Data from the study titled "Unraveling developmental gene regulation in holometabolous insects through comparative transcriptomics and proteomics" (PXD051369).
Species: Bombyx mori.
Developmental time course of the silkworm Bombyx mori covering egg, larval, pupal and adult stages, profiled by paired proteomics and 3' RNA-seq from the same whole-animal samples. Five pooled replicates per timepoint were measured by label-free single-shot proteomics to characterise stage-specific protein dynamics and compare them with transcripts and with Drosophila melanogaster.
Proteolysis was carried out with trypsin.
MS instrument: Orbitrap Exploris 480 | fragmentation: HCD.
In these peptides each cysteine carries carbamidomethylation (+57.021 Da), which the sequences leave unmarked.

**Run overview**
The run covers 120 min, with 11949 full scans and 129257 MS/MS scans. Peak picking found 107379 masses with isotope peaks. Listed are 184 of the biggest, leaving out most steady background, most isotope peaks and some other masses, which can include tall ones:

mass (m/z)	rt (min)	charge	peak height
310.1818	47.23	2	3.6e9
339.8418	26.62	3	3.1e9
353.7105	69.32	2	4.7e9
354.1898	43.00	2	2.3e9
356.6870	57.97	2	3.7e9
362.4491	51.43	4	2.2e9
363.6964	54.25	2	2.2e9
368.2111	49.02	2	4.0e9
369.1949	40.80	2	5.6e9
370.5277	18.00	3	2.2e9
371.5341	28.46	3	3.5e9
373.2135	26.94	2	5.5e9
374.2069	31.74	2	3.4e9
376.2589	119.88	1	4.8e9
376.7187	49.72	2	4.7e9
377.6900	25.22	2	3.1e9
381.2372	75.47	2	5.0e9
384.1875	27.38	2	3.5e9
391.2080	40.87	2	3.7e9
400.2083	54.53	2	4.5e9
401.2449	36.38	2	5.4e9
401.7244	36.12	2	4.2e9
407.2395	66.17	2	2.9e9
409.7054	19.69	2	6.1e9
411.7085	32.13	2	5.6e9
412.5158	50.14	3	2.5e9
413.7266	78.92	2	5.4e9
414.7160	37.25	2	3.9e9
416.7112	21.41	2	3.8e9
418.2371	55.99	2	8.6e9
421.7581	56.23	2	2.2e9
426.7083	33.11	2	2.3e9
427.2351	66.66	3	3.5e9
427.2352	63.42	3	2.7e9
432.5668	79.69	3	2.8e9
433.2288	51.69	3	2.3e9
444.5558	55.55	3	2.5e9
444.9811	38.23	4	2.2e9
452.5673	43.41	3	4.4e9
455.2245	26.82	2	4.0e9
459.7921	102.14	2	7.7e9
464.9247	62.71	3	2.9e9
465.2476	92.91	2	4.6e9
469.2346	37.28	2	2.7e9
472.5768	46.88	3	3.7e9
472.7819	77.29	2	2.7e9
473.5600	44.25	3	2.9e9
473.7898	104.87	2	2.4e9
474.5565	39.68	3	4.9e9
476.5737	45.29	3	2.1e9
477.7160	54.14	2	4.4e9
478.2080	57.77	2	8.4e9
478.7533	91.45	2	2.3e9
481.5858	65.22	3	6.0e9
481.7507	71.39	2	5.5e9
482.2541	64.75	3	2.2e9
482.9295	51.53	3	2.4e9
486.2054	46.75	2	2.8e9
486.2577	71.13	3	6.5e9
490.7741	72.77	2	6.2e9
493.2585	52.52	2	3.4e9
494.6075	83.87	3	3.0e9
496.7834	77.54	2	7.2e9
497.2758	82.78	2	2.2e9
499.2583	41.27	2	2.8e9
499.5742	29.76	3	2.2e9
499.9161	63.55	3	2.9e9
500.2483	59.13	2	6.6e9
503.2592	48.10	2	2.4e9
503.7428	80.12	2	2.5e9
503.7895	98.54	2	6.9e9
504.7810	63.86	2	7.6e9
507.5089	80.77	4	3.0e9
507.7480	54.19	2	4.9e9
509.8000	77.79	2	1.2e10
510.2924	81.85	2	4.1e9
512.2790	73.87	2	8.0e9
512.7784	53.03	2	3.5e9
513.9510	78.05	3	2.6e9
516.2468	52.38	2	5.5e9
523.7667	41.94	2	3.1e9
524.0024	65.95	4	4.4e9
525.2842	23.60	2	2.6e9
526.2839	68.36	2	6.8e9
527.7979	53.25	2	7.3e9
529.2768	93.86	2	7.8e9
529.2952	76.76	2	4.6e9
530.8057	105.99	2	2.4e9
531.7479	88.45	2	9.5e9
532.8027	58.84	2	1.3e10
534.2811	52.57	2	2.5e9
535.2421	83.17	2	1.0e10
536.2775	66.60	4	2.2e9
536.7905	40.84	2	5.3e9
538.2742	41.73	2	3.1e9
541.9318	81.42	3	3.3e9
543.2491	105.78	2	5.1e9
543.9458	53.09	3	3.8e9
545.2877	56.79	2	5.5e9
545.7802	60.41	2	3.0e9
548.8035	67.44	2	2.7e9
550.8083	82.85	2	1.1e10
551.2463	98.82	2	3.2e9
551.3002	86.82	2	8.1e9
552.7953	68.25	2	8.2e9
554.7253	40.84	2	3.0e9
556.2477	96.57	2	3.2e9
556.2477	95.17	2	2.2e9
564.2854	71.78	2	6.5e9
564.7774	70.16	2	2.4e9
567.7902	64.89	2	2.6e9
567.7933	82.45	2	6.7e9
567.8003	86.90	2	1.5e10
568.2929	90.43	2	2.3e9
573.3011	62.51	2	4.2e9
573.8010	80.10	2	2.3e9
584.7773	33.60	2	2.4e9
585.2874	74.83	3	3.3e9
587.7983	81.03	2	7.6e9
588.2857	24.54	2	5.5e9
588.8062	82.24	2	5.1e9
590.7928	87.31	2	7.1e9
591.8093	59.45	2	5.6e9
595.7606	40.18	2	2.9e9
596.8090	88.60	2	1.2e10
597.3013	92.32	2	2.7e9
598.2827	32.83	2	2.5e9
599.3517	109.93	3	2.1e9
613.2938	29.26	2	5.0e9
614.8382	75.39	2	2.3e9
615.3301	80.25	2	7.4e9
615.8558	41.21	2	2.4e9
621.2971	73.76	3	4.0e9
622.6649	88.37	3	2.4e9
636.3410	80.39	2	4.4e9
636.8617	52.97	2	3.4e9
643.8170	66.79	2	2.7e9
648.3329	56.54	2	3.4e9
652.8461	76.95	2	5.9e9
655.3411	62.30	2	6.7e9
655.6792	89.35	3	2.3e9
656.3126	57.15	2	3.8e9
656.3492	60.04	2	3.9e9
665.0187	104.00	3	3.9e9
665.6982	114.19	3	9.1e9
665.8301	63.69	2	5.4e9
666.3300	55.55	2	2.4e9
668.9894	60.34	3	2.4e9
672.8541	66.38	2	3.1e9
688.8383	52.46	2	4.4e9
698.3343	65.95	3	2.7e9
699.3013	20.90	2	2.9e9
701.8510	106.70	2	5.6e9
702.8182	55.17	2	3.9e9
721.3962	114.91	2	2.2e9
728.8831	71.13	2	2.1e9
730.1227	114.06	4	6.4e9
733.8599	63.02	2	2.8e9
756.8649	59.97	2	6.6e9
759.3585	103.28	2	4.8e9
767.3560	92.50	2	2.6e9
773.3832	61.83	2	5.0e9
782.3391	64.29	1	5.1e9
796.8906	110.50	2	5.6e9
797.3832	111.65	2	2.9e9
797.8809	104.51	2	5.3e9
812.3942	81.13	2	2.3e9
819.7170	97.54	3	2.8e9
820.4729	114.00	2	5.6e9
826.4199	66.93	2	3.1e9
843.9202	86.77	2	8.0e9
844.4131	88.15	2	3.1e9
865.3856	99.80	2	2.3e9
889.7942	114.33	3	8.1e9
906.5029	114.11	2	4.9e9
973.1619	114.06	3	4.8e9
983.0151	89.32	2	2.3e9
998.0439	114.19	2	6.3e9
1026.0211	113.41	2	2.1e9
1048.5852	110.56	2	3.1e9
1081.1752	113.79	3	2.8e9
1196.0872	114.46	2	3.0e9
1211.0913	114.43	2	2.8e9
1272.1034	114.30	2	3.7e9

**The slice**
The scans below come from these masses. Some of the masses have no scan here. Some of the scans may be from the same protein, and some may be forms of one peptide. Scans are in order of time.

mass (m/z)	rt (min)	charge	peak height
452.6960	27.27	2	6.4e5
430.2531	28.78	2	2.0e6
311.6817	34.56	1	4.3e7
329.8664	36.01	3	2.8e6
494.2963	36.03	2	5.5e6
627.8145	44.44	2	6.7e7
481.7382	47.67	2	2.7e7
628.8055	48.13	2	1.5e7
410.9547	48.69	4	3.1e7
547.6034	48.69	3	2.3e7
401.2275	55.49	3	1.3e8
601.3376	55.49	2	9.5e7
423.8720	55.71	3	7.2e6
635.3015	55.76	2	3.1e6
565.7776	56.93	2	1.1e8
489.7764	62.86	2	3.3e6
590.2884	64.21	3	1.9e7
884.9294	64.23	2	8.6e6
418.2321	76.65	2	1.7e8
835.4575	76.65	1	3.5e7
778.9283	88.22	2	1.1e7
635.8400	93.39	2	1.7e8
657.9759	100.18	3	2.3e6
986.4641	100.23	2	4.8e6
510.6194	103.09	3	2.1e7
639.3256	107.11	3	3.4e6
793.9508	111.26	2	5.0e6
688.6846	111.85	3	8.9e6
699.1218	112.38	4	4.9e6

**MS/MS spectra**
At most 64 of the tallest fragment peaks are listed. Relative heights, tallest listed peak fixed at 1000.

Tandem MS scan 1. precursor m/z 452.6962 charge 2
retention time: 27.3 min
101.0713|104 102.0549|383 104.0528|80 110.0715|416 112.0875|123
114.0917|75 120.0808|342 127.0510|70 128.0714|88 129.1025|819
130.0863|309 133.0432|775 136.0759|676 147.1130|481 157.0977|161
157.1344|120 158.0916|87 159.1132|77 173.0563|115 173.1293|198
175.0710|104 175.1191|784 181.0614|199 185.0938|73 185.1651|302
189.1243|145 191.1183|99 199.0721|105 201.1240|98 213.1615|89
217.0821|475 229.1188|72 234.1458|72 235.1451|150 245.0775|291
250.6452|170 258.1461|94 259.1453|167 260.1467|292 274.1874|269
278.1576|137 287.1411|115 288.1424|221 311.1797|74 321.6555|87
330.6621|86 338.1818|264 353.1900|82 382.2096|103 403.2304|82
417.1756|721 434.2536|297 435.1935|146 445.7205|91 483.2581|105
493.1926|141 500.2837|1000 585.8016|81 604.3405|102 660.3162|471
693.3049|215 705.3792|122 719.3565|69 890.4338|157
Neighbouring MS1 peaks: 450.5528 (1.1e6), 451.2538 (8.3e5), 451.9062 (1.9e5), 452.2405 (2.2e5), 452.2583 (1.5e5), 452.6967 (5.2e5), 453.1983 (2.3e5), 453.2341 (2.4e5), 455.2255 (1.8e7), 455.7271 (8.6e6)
Peak identities:
175.1191,y(1)
274.1874,y(2)
403.2304,y(3)
500.2837,y(4)
250.6452,y(4) 2+
660.3162,y(5)
330.6621,y(5) 2+
245.0775,b(2)
158.0916,y(1)-NH3
483.2581,y(4)-NH3
321.6555,y(5)-H2O 2+
217.0821,a(2)
102.0549,imm(E)
112.0875,imm(R-NH3)
133.0432,imm(C(cam))
Peptide call: DECPEVR
Confidence: near certain, 98%

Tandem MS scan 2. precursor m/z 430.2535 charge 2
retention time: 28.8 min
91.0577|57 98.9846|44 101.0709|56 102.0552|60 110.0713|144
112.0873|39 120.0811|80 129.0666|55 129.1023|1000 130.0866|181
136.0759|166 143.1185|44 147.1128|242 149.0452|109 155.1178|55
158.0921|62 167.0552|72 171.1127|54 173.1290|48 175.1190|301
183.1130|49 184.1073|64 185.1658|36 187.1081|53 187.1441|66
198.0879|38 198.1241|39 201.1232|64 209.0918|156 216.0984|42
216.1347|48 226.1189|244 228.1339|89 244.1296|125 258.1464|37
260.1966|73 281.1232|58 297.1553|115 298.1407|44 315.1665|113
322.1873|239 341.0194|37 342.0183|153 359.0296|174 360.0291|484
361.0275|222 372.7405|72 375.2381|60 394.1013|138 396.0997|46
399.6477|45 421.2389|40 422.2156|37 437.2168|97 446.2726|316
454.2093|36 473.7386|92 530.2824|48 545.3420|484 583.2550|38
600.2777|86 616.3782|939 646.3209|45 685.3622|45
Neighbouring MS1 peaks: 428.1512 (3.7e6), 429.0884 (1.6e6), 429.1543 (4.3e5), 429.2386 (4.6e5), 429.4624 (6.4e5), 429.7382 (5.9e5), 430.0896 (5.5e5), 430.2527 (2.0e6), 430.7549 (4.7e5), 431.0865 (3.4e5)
Peak identities:
175.1190,y(1)
375.2381,y(3)
446.2726,y(4)
545.3420,y(5)
616.3782,y(6)
372.7405,y(7) 2+
244.1296,b(2)
315.1665,b(3)
158.0921,y(1)-NH3
226.1189,b(2)-H2O
297.1553,b(3)-H2O
298.1407,b(3)-NH3
216.1347,a(2)
258.1464,VAS internal
112.0873,imm(R-NH3)
Peptide call: DKAVASLR
Confidence: very likely, 95%

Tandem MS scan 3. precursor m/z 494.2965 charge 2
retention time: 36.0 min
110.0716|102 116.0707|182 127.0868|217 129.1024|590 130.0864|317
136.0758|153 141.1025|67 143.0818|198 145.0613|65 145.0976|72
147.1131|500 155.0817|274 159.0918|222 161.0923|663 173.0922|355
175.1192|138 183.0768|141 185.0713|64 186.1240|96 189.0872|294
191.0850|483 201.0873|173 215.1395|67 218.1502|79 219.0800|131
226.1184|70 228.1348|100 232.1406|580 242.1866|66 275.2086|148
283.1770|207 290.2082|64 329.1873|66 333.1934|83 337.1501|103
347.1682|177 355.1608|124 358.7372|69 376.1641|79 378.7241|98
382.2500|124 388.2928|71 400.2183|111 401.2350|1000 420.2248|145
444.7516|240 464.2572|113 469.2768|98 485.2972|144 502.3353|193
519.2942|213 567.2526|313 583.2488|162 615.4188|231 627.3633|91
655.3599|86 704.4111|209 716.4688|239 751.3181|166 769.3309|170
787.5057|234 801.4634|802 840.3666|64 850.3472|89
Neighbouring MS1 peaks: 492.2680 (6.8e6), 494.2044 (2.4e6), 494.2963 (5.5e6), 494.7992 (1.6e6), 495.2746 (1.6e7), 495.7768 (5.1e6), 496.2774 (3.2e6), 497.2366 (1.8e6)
Peak identities:
147.1131,y(1)
275.2086,y(2)
388.2928,y(3)
502.3353,y(4)
615.4188,y(5)
716.4688,y(6)
358.7372,y(6) 2+
787.5057,y(7)
201.0873,b(2)
129.1024,y(1)-H2O
130.0864,y(1)-NH3
183.0768,b(2)-H2O
355.1608,b(4)-H2O
173.0922,a(2)
400.2183,ATLN internal
Peptide call: EAATLNLKK
Confidence: near certain, 99%

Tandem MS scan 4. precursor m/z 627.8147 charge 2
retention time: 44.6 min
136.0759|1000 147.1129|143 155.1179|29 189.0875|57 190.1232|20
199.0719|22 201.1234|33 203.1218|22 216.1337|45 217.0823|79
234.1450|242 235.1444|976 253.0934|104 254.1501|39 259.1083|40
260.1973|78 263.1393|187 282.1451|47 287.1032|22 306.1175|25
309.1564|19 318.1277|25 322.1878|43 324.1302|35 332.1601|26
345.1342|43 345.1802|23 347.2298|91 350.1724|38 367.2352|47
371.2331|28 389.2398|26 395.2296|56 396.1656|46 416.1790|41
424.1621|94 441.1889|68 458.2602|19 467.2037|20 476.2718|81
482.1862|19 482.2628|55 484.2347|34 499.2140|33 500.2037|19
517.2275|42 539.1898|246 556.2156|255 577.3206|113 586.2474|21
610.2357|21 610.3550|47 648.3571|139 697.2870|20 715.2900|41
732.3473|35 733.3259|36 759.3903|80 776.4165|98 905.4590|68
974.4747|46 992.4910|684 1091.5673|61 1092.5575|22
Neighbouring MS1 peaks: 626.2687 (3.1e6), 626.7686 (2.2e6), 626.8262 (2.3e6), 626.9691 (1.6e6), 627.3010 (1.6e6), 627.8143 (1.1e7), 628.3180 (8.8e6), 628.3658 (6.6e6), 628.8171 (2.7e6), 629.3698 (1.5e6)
Peak identities:
147.1129,y(1)
260.1973,y(2)
389.2398,y(3)
476.2718,y(4)
577.3206,y(5)
648.3571,y(6)
776.4165,y(7)
905.4590,y(8)
992.4910,y(9)
1091.5673,y(10)
263.1393,b(2)
350.1724,b(3)
371.2331,y(3)-H2O
458.2602,y(4)-H2O
759.3903,y(7)-NH3
974.4747,y(9)-H2O
332.1601,b(3)-H2O
235.1444,a(2)
189.0875,TS internal
199.0719,SE-H2O internal
217.0823,SE internal
318.1277,TSE internal
416.1790,SEQA internal
136.0759,imm(Y)
Peptide call: YVSEQATSELK
Confidence: near certain, 99%

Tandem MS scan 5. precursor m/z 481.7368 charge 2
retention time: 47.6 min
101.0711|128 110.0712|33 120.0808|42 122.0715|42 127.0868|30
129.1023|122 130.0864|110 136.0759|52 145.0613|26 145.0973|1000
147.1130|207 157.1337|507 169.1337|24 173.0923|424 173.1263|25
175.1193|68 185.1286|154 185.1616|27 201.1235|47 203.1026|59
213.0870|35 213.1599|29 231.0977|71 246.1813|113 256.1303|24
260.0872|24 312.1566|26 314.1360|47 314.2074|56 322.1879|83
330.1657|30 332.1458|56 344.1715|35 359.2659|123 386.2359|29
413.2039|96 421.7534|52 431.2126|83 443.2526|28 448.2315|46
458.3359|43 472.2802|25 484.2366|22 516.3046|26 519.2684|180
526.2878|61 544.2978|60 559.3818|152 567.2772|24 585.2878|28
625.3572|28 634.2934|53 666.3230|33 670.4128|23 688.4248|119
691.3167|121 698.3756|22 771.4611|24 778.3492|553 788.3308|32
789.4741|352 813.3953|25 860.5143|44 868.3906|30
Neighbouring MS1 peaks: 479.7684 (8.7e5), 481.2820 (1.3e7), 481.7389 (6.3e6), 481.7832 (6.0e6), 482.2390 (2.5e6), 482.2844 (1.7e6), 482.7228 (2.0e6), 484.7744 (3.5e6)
Peak identities:
175.1193,y(1)
448.2315,y(3)
519.2684,y(4)
634.2934,y(5)
691.3167,y(6)
778.3492,y(7)
185.1286,b(2)
344.1715,y(2)-NH3
157.1337,a(2)
260.0872,SGD internal
Peptide call: ALSGDASWR
Confidence: near certain, 99%
Looks chimeric with: TATETVLVK/2 at m/z 481.28, with y(1) 147.1130, b(2) 173.0923, y(2) 246.1813, y(3) 359.2659, y(4) 458.3359, y(5) 559.3818, y(6) 688.4248, y(7) 789.4741, y(8) 860.5143

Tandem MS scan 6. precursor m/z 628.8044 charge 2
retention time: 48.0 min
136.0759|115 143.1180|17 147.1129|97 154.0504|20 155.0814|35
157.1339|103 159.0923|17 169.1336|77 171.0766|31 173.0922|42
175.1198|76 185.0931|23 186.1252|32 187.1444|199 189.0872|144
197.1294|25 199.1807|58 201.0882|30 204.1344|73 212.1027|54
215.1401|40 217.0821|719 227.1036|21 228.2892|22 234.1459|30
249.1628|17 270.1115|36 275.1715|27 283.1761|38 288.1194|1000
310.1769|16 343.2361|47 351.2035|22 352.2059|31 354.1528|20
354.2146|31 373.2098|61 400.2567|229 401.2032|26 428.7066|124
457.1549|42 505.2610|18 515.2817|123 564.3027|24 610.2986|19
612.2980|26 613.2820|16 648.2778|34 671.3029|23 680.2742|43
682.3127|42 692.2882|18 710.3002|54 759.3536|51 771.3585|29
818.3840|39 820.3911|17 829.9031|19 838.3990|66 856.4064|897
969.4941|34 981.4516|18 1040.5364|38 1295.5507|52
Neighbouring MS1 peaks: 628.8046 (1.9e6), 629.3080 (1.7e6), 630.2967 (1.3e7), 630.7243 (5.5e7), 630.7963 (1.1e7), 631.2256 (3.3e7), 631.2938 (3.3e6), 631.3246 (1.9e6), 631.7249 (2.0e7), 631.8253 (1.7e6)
Peak identities:
147.1129,y(1)
343.2361,y(3)
400.2567,y(4)
515.2817,y(5)
759.3536,y(7)
856.4064,y(8)
428.7066,y(8) 2+
969.4941,y(9)
1040.5364,y(10)
217.0821,b(2)
288.1194,b(3)
401.2032,b(4)
612.2980,y(6)-H2O
613.2820,y(6)-NH3
838.3990,y(8)-H2O
270.1115,b(3)-H2O
189.0872,a(2)
373.2098,a(4)
155.0814,GP internal
169.1336,PV-CO internal
173.0922,EA-CO internal
197.1294,PV internal
201.0882,EA internal
227.1036,PE internal
457.1549,PEN(+0.98)D internal
Peptide call: SEAIPEN(+0.98)DGPVK
Confidence: near certain, 98%

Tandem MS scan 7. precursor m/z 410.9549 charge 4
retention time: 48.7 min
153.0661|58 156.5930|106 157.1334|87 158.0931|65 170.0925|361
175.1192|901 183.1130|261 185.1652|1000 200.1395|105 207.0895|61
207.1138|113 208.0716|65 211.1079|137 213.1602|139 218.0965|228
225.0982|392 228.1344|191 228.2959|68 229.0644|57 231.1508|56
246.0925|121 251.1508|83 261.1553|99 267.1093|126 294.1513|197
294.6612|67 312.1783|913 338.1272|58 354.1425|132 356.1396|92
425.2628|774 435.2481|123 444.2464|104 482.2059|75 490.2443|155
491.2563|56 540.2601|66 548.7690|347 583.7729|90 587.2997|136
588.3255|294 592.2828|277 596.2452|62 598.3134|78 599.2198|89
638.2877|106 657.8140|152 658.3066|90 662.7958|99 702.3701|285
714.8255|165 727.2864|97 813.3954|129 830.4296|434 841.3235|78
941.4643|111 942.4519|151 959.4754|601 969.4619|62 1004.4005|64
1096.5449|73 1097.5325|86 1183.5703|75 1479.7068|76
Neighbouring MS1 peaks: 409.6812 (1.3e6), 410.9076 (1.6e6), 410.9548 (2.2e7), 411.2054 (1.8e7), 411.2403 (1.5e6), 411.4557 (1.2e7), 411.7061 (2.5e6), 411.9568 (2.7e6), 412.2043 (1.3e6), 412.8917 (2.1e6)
Peak identities:
175.1192,y(1)
312.1783,y(2)
156.5930,y(2) 2+
425.2628,y(3)
588.3255,y(4)
702.3701,y(5)
830.4296,y(6)
959.4754,y(7)
548.7690,y(8) 2+
1183.5703,y(9)
592.2828,y(9) 2+
714.8255,y(11) 2+
213.1602,b(2)
158.0931,y(1)-NH3
813.3954,y(6)-NH3
941.4643,y(7)-H2O
942.4519,y(7)-NH3
540.2601,y(8)-NH3 2+
583.7729,y(9)-NH3 2+
185.1652,a(2)
200.1395,LN-CO internal
207.0895,SH-H2O internal
218.0965,NM-CO internal
225.0982,SH internal
228.1344,LN internal
246.0925,NM internal
251.1508,LH internal
267.1093,HE internal
338.1272,MSH-H2O internal
354.1425,SHE internal
356.1396,MSH internal
Peptide call: VLNMSHEQNYLHR
Confidence: near certain, 99%

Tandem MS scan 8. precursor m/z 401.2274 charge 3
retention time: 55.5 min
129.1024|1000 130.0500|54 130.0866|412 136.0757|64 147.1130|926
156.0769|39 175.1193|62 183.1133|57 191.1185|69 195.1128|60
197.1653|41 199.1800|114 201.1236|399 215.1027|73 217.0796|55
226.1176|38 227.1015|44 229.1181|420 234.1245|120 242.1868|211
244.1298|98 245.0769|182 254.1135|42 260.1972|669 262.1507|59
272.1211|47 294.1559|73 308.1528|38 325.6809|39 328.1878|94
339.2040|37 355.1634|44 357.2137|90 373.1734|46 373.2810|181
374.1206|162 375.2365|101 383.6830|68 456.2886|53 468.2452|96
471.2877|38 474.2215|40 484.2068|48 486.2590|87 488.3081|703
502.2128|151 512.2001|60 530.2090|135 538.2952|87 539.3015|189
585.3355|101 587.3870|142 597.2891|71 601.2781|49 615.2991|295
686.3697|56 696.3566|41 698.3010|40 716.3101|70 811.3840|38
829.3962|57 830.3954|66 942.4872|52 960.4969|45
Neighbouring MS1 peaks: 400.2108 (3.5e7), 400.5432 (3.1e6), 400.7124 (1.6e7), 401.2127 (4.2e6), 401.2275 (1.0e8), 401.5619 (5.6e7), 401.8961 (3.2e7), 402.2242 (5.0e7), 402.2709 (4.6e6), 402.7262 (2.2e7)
Peak identities:
147.1130,y(1)
260.1972,y(2)
373.2810,y(3)
488.3081,y(4)
960.4969,y(8)
242.1868,b(2)
357.2137,b(3)
486.2590,b(4)
615.2991,b(5)
308.1528,b(5) 2+
829.3962,b(7)
942.4872,b(8)
129.1024,y(1)-H2O
130.0866,y(1)-NH3
339.2040,b(3)-H2O
468.2452,b(4)-H2O
597.2891,b(5)-H2O
696.3566,b(6)-H2O
811.3840,b(7)-H2O
201.1236,EV-CO internal
215.1027,VD internal
229.1181,EV internal
244.1298,KD internal
245.0769,DE internal
328.1878,VDI internal
355.1634,KDE-H2O internal
373.1734,KDE internal
374.1206,DEE internal
502.2128,KDEE internal
Peptide call: LKDEEVDIIK
Confidence: near certain, 99%

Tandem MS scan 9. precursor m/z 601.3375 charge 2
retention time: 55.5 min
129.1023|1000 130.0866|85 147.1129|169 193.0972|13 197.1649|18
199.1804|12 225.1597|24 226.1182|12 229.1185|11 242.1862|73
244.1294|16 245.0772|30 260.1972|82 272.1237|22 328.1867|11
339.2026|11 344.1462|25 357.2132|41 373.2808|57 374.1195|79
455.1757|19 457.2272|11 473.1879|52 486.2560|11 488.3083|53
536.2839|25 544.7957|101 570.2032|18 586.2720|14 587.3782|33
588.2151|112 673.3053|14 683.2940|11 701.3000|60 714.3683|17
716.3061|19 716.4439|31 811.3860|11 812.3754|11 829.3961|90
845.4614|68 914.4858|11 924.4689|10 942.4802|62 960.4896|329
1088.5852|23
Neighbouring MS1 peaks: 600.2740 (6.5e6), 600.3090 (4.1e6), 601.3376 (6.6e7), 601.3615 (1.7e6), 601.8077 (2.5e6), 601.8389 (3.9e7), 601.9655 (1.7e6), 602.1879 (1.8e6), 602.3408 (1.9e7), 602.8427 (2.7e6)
The same neutral mass as scan 8, at another charge and at about the same time. The peaks in common include scan 8's b(4), b(7), b(8), y(1), y(2), y(3), y(4) and y(8).
Peak identities:
147.1129,y(1)
260.1972,y(2)
373.2808,y(3)
488.3083,y(4)
587.3782,y(5)
845.4614,y(7)
960.4896,y(8)
1088.5852,y(9)
544.7957,y(9) 2+
242.1862,b(2)
357.2132,b(3)
486.2560,b(4)
714.3683,b(6)
829.3961,b(7)
942.4802,b(8)
129.1023,y(1)-H2O
130.0866,y(1)-NH3
536.2839,y(9)-NH3 2+
225.1597,b(2)-NH3
339.2026,b(3)-H2O
811.3860,b(7)-H2O
812.3754,b(7)-NH3
924.4689,b(8)-H2O
914.4858,a(8)
229.1185,EV internal
244.1294,KD internal
245.0772,DE internal
328.1867,VDI internal
344.1462,EVD internal
374.1195,DEE internal
457.2272,EVDI internal
473.1879,DEEV internal
Peptide call: LKDEEVDIIK
Confidence: near certain, 99%

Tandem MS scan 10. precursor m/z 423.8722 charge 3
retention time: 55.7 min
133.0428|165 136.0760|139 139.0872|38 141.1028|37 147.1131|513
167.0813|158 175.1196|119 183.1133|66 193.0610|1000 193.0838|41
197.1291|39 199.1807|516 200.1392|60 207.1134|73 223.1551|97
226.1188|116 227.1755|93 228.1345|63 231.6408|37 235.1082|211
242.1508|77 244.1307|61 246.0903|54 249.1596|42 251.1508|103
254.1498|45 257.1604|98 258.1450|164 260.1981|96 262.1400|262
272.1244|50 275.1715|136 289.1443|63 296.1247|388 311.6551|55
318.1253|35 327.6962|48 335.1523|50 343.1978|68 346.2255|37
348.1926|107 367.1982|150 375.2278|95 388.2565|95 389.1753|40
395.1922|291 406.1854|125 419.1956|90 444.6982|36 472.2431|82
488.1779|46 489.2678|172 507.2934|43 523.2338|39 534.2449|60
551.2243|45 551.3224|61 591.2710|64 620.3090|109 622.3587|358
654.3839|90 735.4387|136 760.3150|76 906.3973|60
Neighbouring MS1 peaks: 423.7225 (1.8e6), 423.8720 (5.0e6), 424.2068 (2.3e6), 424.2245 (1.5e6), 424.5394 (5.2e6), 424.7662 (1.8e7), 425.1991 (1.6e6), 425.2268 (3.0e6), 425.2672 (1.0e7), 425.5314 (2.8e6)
Peak identities:
147.1131,y(1)
262.1400,y(2)
375.2278,y(3)
489.2678,y(4)
620.3090,y(5)
343.1978,b(3)
244.1307,y(2)-H2O
472.2431,y(4)-NH3
133.0428,imm(C(cam))
Peptide call: VKDFCMNLDK
Confidence: near certain, 99%

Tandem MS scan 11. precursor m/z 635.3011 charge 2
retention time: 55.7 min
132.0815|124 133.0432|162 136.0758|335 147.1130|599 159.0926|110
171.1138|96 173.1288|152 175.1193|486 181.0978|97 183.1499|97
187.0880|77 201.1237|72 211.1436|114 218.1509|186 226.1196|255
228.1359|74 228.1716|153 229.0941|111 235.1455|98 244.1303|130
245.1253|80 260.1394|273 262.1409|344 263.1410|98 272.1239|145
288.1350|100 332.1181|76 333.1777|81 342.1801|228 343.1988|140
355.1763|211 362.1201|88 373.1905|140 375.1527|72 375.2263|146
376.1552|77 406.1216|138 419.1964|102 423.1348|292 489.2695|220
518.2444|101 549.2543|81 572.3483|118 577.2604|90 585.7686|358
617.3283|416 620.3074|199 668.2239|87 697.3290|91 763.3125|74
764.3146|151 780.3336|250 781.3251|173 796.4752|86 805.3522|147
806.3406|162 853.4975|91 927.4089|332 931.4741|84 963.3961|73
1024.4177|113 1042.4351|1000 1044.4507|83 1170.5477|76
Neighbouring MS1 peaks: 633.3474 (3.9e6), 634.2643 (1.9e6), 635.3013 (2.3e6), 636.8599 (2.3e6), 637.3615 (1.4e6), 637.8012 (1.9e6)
Same neutral mass as scan 10, in a different charge state and at about the same time. Recurring here: that scan's b(3), y(1), y(2), y(3), y(4) and y(5).
Peak identities:
147.1130,y(1)
262.1409,y(2)
375.2263,y(3)
489.2695,y(4)
620.3074,y(5)
780.3336,y(6)
927.4089,y(7)
1042.4351,y(8)
585.7686,y(9) 2+
228.1716,b(2)
343.1988,b(3)
244.1303,y(2)-H2O
1024.4177,y(8)-H2O
577.2604,y(9)-NH3 2+
211.1436,b(2)-NH3
764.3146,b(6)-NH3
228.1359,NL internal
406.1216,CMN internal
423.1348,DFC internal
133.0432,imm(C(cam))
Peptide call: VKDFCMNLDK
Confidence: near certain, 99%

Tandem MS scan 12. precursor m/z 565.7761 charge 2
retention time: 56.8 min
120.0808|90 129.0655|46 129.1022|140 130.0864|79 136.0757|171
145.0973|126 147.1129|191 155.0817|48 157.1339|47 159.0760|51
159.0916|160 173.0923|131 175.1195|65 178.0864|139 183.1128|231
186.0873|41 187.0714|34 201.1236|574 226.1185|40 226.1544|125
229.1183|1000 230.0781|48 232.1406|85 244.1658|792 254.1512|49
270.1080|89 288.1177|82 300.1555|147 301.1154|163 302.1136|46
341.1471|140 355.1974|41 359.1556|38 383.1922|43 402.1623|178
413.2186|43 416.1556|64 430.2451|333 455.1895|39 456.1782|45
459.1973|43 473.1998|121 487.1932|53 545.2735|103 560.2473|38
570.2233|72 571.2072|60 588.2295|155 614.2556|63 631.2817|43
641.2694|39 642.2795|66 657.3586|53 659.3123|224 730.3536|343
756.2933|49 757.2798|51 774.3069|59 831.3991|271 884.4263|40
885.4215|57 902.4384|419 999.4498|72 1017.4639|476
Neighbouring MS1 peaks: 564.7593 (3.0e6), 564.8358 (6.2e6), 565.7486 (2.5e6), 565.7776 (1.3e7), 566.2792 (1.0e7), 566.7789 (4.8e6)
Peak identities:
147.1129,y(1)
244.1658,y(2)
430.2451,y(3)
545.2735,y(4)
659.3123,y(5)
730.3536,y(6)
831.3991,y(7)
902.4384,y(8)
1017.4639,y(9)
229.1183,b(2)
300.1555,b(3)
129.1022,y(1)-H2O
130.0864,y(1)-NH3
226.1544,y(2)-H2O
413.2186,y(3)-NH3
884.4263,y(8)-H2O
999.4498,y(9)-H2O
383.1922,b(4)-H2O
201.1236,a(2)
145.0973,AT-CO internal
155.0817,AT-H2O internal
159.0760,DA-CO internal
173.0923,AT internal
186.0873,AN internal
187.0714,DA internal
230.0781,ND internal
270.1080,DAT-H2O internal
288.1177,DAT internal
301.1154,AND internal
302.1136,DW internal
359.1556,DATA internal
402.1623,TAND internal
416.1556,NDW internal
487.1932,ANDW internal
159.0916,imm(W)
Peptide call: IDATANDWPK
Confidence: near certain, 99%

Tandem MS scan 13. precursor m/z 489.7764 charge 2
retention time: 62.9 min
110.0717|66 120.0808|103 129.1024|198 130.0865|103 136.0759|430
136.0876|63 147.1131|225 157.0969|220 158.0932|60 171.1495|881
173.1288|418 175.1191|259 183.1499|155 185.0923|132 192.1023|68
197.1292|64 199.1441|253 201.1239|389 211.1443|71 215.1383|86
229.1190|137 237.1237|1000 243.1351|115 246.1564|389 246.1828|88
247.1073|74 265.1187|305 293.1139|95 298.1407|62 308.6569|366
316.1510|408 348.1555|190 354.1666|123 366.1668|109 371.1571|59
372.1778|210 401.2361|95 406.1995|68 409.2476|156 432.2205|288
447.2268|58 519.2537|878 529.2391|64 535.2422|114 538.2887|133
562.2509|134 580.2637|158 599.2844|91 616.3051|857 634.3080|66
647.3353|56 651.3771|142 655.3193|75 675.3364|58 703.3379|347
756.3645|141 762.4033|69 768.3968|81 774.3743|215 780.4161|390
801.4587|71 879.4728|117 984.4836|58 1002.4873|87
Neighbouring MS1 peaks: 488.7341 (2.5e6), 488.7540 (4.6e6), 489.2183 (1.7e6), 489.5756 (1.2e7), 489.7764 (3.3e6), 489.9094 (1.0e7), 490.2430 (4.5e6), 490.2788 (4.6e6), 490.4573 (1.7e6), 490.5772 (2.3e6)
Peak identities:
147.1131,y(1)
246.1828,y(2)
409.2476,y(3)
538.2887,y(4)
651.3771,y(5)
780.4161,y(6)
879.4728,y(7)
199.1441,b(2)
129.1024,y(1)-H2O
130.0865,y(1)-NH3
762.4033,y(6)-H2O
171.1495,a(2)
354.1666,EIE-H2O internal
372.1778,EIE internal
406.1995,IEY internal
535.2422,EIEY internal
136.0759,imm(Y)
Peptide call: VVEIEYVK
Confidence: very likely, 90%
Looks chimeric with: TYTVDIASPSGEAR/3 at m/z 489.58, with y(1) 175.1191, y(2) 246.1564, b(2) 265.1187, b(3) 366.1668, y(4) 432.2205, y(5) 519.2537, b(5) 580.2637, y(6) 616.3051, y(7) 703.3379, y(8) 774.3743, y(10) 1002.4873

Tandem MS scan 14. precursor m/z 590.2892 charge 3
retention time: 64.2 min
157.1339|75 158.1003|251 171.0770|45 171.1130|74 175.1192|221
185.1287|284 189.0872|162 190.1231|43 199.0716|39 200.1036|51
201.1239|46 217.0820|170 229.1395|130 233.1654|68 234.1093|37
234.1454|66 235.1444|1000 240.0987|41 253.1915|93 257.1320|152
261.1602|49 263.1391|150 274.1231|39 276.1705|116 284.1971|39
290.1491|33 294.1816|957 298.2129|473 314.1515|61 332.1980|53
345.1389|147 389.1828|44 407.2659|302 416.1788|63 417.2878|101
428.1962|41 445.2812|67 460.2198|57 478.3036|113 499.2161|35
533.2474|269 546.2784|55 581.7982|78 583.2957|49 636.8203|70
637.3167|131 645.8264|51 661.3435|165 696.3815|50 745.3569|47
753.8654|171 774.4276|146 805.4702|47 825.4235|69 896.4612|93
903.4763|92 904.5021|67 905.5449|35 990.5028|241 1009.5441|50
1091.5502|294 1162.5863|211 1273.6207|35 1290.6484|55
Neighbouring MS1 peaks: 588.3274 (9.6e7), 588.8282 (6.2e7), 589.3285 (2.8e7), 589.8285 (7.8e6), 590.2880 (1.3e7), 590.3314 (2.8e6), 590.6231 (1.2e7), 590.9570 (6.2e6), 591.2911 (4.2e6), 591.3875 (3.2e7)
Against scan 4, the neutral mass is about 514.23 Da heavier. Shared peaks include scan 4's b(2). Shifted by that mass: scan 4's y(1) to 661.3435 (y(5) here), y(2) to 774.4276 (y(6) here), y(3) to 903.4763 (y(7) here), y(4) to 990.5028 (y(8) here), y(5) to 1091.5502 (y(9) here).
Peak identities:
175.1192,y(1)
290.1491,y(2)
533.2474,y(4)
661.3435,y(5)
774.4276,y(6)
903.4763,y(7)
990.5028,y(8)
1091.5502,y(9)
546.2784,y(9) 2+
1162.5863,y(10)
581.7982,y(10) 2+
1290.6484,y(11)
645.8264,y(11) 2+
753.8654,y(13) 2+
263.1391,b(2)
1273.6207,y(11)-NH3
636.8203,y(11)-H2O 2+
637.3167,y(11)-NH3 2+
745.3569,y(13)-NH3 2+
235.1444,a(2)
171.0770,TS-H2O internal
189.0872,TS internal
199.0716,SE-H2O internal
200.1036,QA internal
217.0820,SE internal
345.1389,SEQ internal
416.1788,SEQA internal
Peptide call: YVSEQATSELKGWDR
Confidence: near certain, 99%
Looks chimeric with: AVLAELAEHAR/2 at m/z 590.33, with b(2) 171.1130, b(3) 284.1971, y(5) 583.2957, y(6) 696.3815, y(7) 825.4235, y(8) 896.4612, y(9) 1009.5441

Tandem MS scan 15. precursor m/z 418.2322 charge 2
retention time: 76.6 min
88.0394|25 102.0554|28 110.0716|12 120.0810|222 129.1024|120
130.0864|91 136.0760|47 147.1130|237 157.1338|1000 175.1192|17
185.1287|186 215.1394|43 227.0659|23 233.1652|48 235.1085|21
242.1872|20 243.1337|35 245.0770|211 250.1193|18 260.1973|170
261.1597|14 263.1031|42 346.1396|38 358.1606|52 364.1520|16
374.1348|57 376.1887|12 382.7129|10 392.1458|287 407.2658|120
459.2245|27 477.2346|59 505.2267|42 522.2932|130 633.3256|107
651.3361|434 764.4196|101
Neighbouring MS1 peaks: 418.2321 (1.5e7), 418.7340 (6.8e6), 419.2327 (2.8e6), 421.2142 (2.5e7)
Peak identities:
147.1130,y(1)
260.1973,y(2)
407.2658,y(3)
522.2932,y(4)
651.3361,y(5)
764.4196,y(6)
382.7129,y(6) 2+
185.1287,b(2)
129.1024,y(1)-H2O
130.0864,y(1)-NH3
242.1872,y(2)-H2O
633.3256,y(5)-H2O
157.1338,a(2)
215.1394,LE-CO internal
227.0659,ED-H2O internal
233.1652,FI-CO internal
235.1085,DF-CO internal
243.1337,LE internal
245.0770,ED internal
261.1597,FI internal
263.1031,DF internal
358.1606,LED internal
374.1348,EDF-H2O internal
376.1887,DFI internal
392.1458,EDF internal
505.2267,LEDF internal
88.0394,imm(D)
102.0554,imm(E)
120.0810,imm(F)
Peptide call: ALEDFIK
Confidence: near certain, 99%

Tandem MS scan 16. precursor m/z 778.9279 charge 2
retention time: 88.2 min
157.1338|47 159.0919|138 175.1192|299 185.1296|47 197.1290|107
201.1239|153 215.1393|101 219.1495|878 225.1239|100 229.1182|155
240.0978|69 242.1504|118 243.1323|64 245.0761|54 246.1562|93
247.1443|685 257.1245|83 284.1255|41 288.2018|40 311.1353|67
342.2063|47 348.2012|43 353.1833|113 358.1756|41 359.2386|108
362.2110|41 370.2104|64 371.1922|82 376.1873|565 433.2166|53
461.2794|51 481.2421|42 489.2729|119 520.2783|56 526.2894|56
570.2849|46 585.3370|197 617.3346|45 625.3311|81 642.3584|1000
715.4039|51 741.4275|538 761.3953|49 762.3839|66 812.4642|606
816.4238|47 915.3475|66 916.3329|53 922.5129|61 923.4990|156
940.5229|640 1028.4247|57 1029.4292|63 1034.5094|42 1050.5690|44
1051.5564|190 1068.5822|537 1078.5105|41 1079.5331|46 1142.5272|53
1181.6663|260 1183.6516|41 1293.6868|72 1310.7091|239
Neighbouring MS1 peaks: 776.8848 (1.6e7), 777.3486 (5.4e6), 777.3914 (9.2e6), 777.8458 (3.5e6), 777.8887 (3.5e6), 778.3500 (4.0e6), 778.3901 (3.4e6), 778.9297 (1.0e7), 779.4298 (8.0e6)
Peak identities:
175.1192,y(1)
246.1562,y(2)
359.2386,y(3)
585.3370,y(5)
642.3584,y(6)
741.4275,y(7)
812.4642,y(8)
940.5229,y(9)
1068.5822,y(10)
1181.6663,y(11)
1310.7091,y(12)
247.1443,b(2)
376.1873,b(3)
489.2729,b(4)
617.3346,b(5)
816.4238,b(7)
625.3311,y(6)-NH3
362.2110,y(7)-H2O 2+
922.5129,y(9)-H2O
923.4990,y(9)-NH3
1050.5690,y(10)-H2O
358.1756,b(3)-H2O
1051.5564,b(10)-H2O
1293.6868,b(12)-H2O
219.1495,a(2)
461.2794,a(4)
157.1338,LA-CO internal
185.1296,LA internal
201.1239,VE-CO internal
215.1393,EL-CO internal
225.1239,EL-H2O internal
229.1182,VE internal
242.1504,LQ internal
243.1323,EL internal
257.1245,QQ internal
284.1255,GPE internal
353.1833,ELQ-H2O internal
370.2104,LQQ internal
371.1922,ELQ internal
Peptide call: FVELQQAVGPELAR
Confidence: near certain, 99%

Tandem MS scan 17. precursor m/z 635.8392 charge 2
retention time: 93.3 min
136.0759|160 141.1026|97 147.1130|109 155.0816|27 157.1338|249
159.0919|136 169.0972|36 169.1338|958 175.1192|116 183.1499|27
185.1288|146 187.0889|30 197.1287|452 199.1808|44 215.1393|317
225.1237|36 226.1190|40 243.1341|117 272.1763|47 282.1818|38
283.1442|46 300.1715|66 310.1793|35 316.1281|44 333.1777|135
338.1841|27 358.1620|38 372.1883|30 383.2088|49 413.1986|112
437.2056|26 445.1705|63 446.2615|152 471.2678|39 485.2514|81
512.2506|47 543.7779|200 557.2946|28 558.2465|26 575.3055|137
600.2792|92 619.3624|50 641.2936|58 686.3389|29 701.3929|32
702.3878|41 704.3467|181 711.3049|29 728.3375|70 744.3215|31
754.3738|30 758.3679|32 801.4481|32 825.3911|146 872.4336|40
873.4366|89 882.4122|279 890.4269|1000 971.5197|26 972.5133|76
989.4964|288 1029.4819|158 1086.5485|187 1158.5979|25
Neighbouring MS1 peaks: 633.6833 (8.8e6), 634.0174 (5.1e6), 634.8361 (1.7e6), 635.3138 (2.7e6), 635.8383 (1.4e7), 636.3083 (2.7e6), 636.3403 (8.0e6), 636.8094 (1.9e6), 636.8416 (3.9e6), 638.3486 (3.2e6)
Peak identities:
147.1130,y(1)
333.1777,y(3)
446.2615,y(4)
575.3055,y(5)
704.3467,y(6)
890.4269,y(7)
989.4964,y(8)
1086.5485,y(9)
543.7779,y(9) 2+
185.1288,b(2)
282.1818,b(3)
557.2946,y(5)-H2O
686.3389,y(6)-H2O
437.2056,y(7)-NH3 2+
157.1338,a(2)
141.1026,AP-CO internal
169.0972,AP internal
169.1338,PV-CO internal
197.1287,PV internal
316.1281,WE internal
383.2088,PVW internal
445.1705,WEE internal
512.2506,PVWE internal
641.2936,PVWEE internal
754.3738,PVWEEL internal
159.0919,imm(W)
Peptide call: LAPVWEELGEK
Confidence: near certain, 99%
Looks chimeric with: ELFGPQDFYR/2 at m/z 636.31, with y(1) 175.1192, b(2) 243.1341, y(2) 338.1841, y(3) 485.2514, y(4) 600.2792, y(5) 728.3375, y(6) 825.3911, y(7) 882.4122, y(8) 1029.4819

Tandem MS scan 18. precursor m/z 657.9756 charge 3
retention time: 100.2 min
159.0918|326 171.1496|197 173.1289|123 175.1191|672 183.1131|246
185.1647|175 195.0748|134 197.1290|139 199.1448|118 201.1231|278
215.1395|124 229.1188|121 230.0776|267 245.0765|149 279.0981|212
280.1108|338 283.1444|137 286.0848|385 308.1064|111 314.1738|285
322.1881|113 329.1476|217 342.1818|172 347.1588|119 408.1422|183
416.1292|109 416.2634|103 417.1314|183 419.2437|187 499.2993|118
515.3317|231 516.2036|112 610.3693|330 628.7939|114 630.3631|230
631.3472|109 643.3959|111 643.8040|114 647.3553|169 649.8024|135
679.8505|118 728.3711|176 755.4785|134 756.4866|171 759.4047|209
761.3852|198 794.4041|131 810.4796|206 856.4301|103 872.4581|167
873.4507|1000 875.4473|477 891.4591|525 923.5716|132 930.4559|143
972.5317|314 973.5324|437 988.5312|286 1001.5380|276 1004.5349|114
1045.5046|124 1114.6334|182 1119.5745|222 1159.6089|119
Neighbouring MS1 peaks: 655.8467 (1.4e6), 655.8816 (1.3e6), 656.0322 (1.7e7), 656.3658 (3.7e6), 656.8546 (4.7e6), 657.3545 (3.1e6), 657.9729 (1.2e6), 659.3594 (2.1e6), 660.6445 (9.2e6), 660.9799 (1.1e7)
Peak identities:
175.1191,y(1)
416.2634,y(3)
515.3317,y(4)
630.3631,y(5)
759.4047,y(6)
873.4507,y(7)
1001.5380,y(8)
1114.6334,y(9)
679.8505,y(11) 2+
761.3852,y(12) 2+
856.4301,y(7)-NH3
286.0848,b(2)-H2O
408.1422,YDE internal
Peptide call: (+42.01)-TCFYDELKNEDVQLR
Confidence: near certain, 99%

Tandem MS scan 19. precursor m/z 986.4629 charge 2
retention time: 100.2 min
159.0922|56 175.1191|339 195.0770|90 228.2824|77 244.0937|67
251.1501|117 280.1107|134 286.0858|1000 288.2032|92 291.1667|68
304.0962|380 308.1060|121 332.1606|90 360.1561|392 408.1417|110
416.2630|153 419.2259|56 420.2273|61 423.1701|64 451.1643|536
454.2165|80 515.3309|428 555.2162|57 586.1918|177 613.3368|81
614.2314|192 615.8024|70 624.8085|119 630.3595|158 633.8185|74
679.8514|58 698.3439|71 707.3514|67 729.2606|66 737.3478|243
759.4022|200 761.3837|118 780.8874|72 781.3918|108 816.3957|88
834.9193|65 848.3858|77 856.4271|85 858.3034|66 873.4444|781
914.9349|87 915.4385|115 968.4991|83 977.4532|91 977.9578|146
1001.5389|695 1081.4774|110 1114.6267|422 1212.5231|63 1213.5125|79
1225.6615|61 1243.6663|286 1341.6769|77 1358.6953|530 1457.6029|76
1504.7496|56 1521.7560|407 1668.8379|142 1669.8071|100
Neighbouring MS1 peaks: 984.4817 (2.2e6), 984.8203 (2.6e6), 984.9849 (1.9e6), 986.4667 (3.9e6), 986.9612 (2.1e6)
The same neutral mass as scan 18, in a different charge state and at about the same time. The peaks in common include scan 18's y(4), y(5), y(6), y(7), y(8), y(9), y(11) 2+ and y(12) 2+.
Peak identities:
175.1191,y(1)
288.2032,y(2)
416.2630,y(3)
515.3309,y(4)
630.3595,y(5)
759.4022,y(6)
873.4444,y(7)
1001.5389,y(8)
1114.6267,y(9)
1243.6663,y(10)
1358.6953,y(11)
679.8514,y(11) 2+
1521.7560,y(12)
761.3837,y(12) 2+
1668.8379,y(13)
834.9193,y(13) 2+
914.9349,y(14) 2+
304.0962,b(2)
451.1643,b(3)
614.2314,b(4)
729.2606,b(5)
858.3034,b(6)
1213.5125,b(9)
1457.6029,b(11)
613.3368,y(5)-NH3
856.4271,y(7)-NH3
1225.6615,y(10)-H2O
1341.6769,y(11)-NH3
1504.7496,y(12)-NH3
286.0858,b(2)-H2O
1081.4774,b(8)-H2O
423.1701,a(3)
977.4532,precursor-H2O 2+
977.9578,precursor-NH3 2+
244.0937,NE internal
280.1107,CF-CO internal
308.1060,CF internal
408.1417,YDE internal
915.4385,y(14) 2+ iso1
Peptide call: (+42.01)-TCFYDELKNEDVQLR
Confidence: near certain, 99%

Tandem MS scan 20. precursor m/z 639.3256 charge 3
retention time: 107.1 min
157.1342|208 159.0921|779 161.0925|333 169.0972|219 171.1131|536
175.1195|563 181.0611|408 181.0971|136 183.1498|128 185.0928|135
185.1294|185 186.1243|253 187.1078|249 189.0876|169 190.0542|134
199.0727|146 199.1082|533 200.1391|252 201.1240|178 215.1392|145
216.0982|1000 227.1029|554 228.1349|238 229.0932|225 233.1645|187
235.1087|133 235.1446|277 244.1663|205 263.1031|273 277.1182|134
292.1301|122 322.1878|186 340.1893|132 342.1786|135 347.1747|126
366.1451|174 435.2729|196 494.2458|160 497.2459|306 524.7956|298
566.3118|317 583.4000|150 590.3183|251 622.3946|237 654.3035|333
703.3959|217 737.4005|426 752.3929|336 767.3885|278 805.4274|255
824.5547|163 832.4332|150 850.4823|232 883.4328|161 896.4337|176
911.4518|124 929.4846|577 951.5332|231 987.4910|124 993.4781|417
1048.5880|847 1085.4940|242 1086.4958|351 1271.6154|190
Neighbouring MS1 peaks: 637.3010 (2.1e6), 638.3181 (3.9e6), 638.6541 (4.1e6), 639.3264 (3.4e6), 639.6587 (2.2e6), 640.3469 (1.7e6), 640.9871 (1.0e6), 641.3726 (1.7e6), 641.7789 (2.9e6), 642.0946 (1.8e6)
Peak identities:
244.1663,y(2)
737.4005,y(5)
850.4823,y(6)
951.5332,y(7)
1048.5880,y(8)
524.7956,y(8) 2+
216.0982,b(2)
199.0727,b(2)-NH3
292.1301,SGF internal
805.4274,PTIFW(+31.99)K internal
159.0921,imm(W)
Peptide call: SQFDVSGFPTIFW(+31.99)KPK
Confidence: long shot, 25%

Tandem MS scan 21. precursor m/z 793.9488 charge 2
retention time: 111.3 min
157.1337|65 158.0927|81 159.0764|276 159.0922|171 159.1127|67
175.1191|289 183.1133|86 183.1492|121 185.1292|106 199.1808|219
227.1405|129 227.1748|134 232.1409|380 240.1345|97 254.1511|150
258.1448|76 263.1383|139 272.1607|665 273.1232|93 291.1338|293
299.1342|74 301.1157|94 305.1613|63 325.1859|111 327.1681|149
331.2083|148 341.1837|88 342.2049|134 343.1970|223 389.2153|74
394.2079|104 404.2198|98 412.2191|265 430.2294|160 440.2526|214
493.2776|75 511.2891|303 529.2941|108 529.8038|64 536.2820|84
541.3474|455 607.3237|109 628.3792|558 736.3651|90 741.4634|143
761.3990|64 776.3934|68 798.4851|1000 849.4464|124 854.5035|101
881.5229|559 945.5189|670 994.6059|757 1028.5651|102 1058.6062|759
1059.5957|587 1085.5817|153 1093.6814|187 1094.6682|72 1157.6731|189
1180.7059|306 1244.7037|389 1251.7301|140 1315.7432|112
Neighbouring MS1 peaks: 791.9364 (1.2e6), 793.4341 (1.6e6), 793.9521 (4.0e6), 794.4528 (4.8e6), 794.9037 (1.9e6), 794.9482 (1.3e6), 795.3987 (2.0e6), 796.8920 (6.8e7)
Peak identities:
175.1191,y(1)
232.1409,y(2)
331.2083,y(3)
541.3474,y(5)
628.3792,y(6)
741.4634,y(7)
798.4851,y(8)
945.5189,y(9)
1058.6062,y(10)
529.8038,y(10) 2+
1157.6731,y(11)
1244.7037,y(12)
1315.7432,y(13)
159.0764,b(2)
272.1607,b(3)
343.1970,b(4)
430.2294,b(5)
529.2941,b(6)
158.0927,y(1)-NH3
881.5229,y(9)-CH4SO
994.6059,y(10)-CH4SO
1180.7059,y(12)-CH4SO
254.1511,b(3)-H2O
325.1859,b(4)-H2O
412.2191,b(5)-H2O
511.2891,b(6)-H2O
157.1337,AL-CO internal
185.1292,AL internal
240.1345,ASV-H2O internal
258.1448,ASV internal
Peptide call: SALASVIM(+15.99)GLSPIVGR
Confidence: near certain, 99%

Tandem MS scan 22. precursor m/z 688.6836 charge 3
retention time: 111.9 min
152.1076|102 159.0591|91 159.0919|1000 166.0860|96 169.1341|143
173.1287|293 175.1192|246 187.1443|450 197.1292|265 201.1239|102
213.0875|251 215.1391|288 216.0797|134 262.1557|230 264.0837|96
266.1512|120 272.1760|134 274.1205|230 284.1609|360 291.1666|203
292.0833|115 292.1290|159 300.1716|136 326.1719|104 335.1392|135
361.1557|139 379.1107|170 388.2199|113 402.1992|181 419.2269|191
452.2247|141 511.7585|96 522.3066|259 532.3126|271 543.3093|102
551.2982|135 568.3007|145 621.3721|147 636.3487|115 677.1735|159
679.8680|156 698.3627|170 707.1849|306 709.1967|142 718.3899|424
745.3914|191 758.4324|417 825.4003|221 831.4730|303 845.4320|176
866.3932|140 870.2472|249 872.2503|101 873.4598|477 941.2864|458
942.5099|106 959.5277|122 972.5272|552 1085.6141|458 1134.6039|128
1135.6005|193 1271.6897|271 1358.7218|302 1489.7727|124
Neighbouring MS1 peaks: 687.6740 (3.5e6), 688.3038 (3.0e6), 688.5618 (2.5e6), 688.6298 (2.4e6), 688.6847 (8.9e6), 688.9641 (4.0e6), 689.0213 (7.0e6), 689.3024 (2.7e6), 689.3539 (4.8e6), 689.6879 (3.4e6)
Peak identities:
175.1192,y(1)
522.3066,y(4)
621.3721,y(5)
758.4324,y(6)
873.4598,y(7)
972.5272,y(8)
1085.6141,y(9)
543.3093,y(9) 2+
1271.6897,y(10)
636.3487,y(10) 2+
1358.7218,y(11)
679.8680,y(11) 2+
1489.7727,y(12)
745.3914,y(12) 2+
825.4003,y(13) 2+
215.1391,b(2)
197.1292,b(2)-H2O
284.1609,b(3)-H2O
187.1443,a(2)
173.1287,SL-CO internal
201.1239,SL internal
272.1760,WL-CO internal
274.1205,LC internal
300.1716,WL internal
361.1557,SLC internal
379.1107,CMS internal
159.0919,imm(W)
Peptide call: LTSLCMSWLVDHVYAIR
Confidence: near certain, 99%

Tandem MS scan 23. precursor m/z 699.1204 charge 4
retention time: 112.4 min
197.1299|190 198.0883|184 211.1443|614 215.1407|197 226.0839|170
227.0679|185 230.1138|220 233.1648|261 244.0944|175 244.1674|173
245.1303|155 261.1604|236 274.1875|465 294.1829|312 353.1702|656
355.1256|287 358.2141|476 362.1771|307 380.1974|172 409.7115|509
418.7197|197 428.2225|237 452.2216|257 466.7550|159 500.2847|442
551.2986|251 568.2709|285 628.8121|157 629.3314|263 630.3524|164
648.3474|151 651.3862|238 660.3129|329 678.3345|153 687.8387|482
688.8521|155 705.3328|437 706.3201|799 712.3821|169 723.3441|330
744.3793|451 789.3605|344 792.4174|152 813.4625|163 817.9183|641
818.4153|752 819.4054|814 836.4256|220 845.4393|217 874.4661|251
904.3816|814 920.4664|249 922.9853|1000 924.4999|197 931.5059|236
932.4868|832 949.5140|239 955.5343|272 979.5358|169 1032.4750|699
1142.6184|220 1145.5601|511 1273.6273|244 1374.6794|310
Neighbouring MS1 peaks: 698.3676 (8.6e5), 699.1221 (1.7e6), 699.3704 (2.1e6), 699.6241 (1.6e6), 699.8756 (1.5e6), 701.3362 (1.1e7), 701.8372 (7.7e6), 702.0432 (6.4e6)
Compared with scan 1, the neutral mass is about 1889.07 Da heavier. Shared peaks include that scan's y(2), y(4) and y(5).
Peak identities:
274.1875,y(2)
500.2847,y(4)
660.3129,y(5)
789.3605,y(6)
904.3816,y(7)
1032.4750,y(8)
1145.5601,y(9)
1273.6273,y(10)
1374.6794,y(11)
687.8387,y(11) 2+
744.3793,y(12) 2+
817.9183,y(13) 2+
874.4661,y(14) 2+
922.9853,y(15) 2+
979.5358,y(16) 2+
723.3441,b(6)
362.1771,b(6) 2+
836.4256,b(7)
418.7197,b(7) 2+
949.5140,b(8)
628.8121,y(10)-NH3 2+
226.0839,b(2)-NH3
568.2709,b(5)-H2O
705.3328,b(6)-H2O
706.3201,b(6)-NH3
353.1702,b(6)-H2O 2+
818.4153,b(7)-H2O
819.4054,b(7)-NH3
409.7115,b(7)-H2O 2+
931.5059,b(8)-H2O
932.4868,b(8)-NH3
1142.6184,b(10)-NH3
197.1299,TI-H2O internal
211.1443,LP internal
215.1407,TI internal
230.1138,TQ internal
233.1648,LF-CO internal
261.1604,LF internal
358.2141,PLF internal
380.1974,IEH internal
Peptide call: QNTIEHLLPLFLTQLKDECPEVR
Confidence: near certain, 99%

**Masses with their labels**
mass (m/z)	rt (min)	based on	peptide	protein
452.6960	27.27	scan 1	DECPEVR	Protein phosphatase PP2A regulatory subunit A (A0A8R2AK35)
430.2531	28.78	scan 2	DKAVASLR	Protein phosphatase PP2A regulatory subunit A (A0A8R2AK35)
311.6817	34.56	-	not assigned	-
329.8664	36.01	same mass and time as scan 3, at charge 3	EAATLNLKK	Protein phosphatase PP2A regulatory subunit A (A0A8R2AK35)
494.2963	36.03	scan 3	EAATLNLKK	Protein phosphatase PP2A regulatory subunit A (A0A8R2AK35)
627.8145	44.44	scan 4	YVSEQATSELK	erp57
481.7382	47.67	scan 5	ALSGDASWR	Protein phosphatase PP2A regulatory subunit A (A0A8R2AK35)
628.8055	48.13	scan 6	SEAIPEN(+0.98)DGPVK	erp57
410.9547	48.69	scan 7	VLNMSHEQNYLHR	Protein phosphatase PP2A regulatory subunit A (A0A8R2AK35)
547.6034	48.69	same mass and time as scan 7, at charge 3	VLNMSHEQNYLHR	Protein phosphatase PP2A regulatory subunit A (A0A8R2AK35)
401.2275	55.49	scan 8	LKDEEVDIIK	erp57
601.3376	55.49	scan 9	LKDEEVDIIK	erp57
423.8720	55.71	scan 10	VKDFCMNLDK	Protein phosphatase PP2A regulatory subunit A (A0A8R2AK35)
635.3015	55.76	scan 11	VKDFCMNLDK	Protein phosphatase PP2A regulatory subunit A (A0A8R2AK35)
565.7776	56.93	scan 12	IDATANDWPK	erp57
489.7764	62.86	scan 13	VVEIEYVK	Protein phosphatase PP2A regulatory subunit A (A0A8R2AK35)
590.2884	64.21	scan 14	YVSEQATSELKGWDR	erp57
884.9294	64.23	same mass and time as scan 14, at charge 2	YVSEQATSELKGWDR	erp57
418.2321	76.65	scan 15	ALEDFIK	erp57
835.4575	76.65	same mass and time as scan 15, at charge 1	ALEDFIK	erp57
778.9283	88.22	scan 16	FVELQQAVGPELAR	a variant or close relative of Protein phosphatase PP2A regulatory subunit A (A0A8R2AK35)
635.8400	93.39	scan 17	LAPVWEELGEK	erp57
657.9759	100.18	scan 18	(+42.01)-TCFYDELKNEDVQLR	a variant or close relative of Protein phosphatase PP2A regulatory subunit A (A0A8R2AK35)
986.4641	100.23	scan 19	(+42.01)-TCFYDELKNEDVQLR	a variant or close relative of Protein phosphatase PP2A regulatory subunit A (A0A8R2AK35)
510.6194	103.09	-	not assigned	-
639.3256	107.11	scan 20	SQFDVSGFPTIFW(+31.99)KPK (only a guess)	erp57, if the peptide is right
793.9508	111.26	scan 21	SALASVIM(+15.99)GLSPIVGR	Protein phosphatase PP2A regulatory subunit A (A0A8R2AK35)
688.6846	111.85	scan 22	LTSLCMSWLVDHVYAIR	Protein phosphatase PP2A regulatory subunit A (A0A8R2AK35)
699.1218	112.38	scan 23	QNTIEHLLPLFLTQLKDECPEVR	Protein phosphatase PP2A regulatory subunit A (A0A8R2AK35)

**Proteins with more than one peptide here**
- Scans 1, 2, 3, 5, 7, 10, 11, 13, 16, 18, 19, 21, 22 and 23: 12 peptides of Protein phosphatase PP2A regulatory subunit A (101741848, A0A8R2AK35) or of its close relatives.
- Scans 4, 6, 8, 9, 12, 14, 15 and 17: 7 peptides of Protein disulfide-isomerase (erp57, Q587N3). These scans cover residues 355-366, 399-429 and 459-480 of its 491 residues. Scan 20 may belong here too.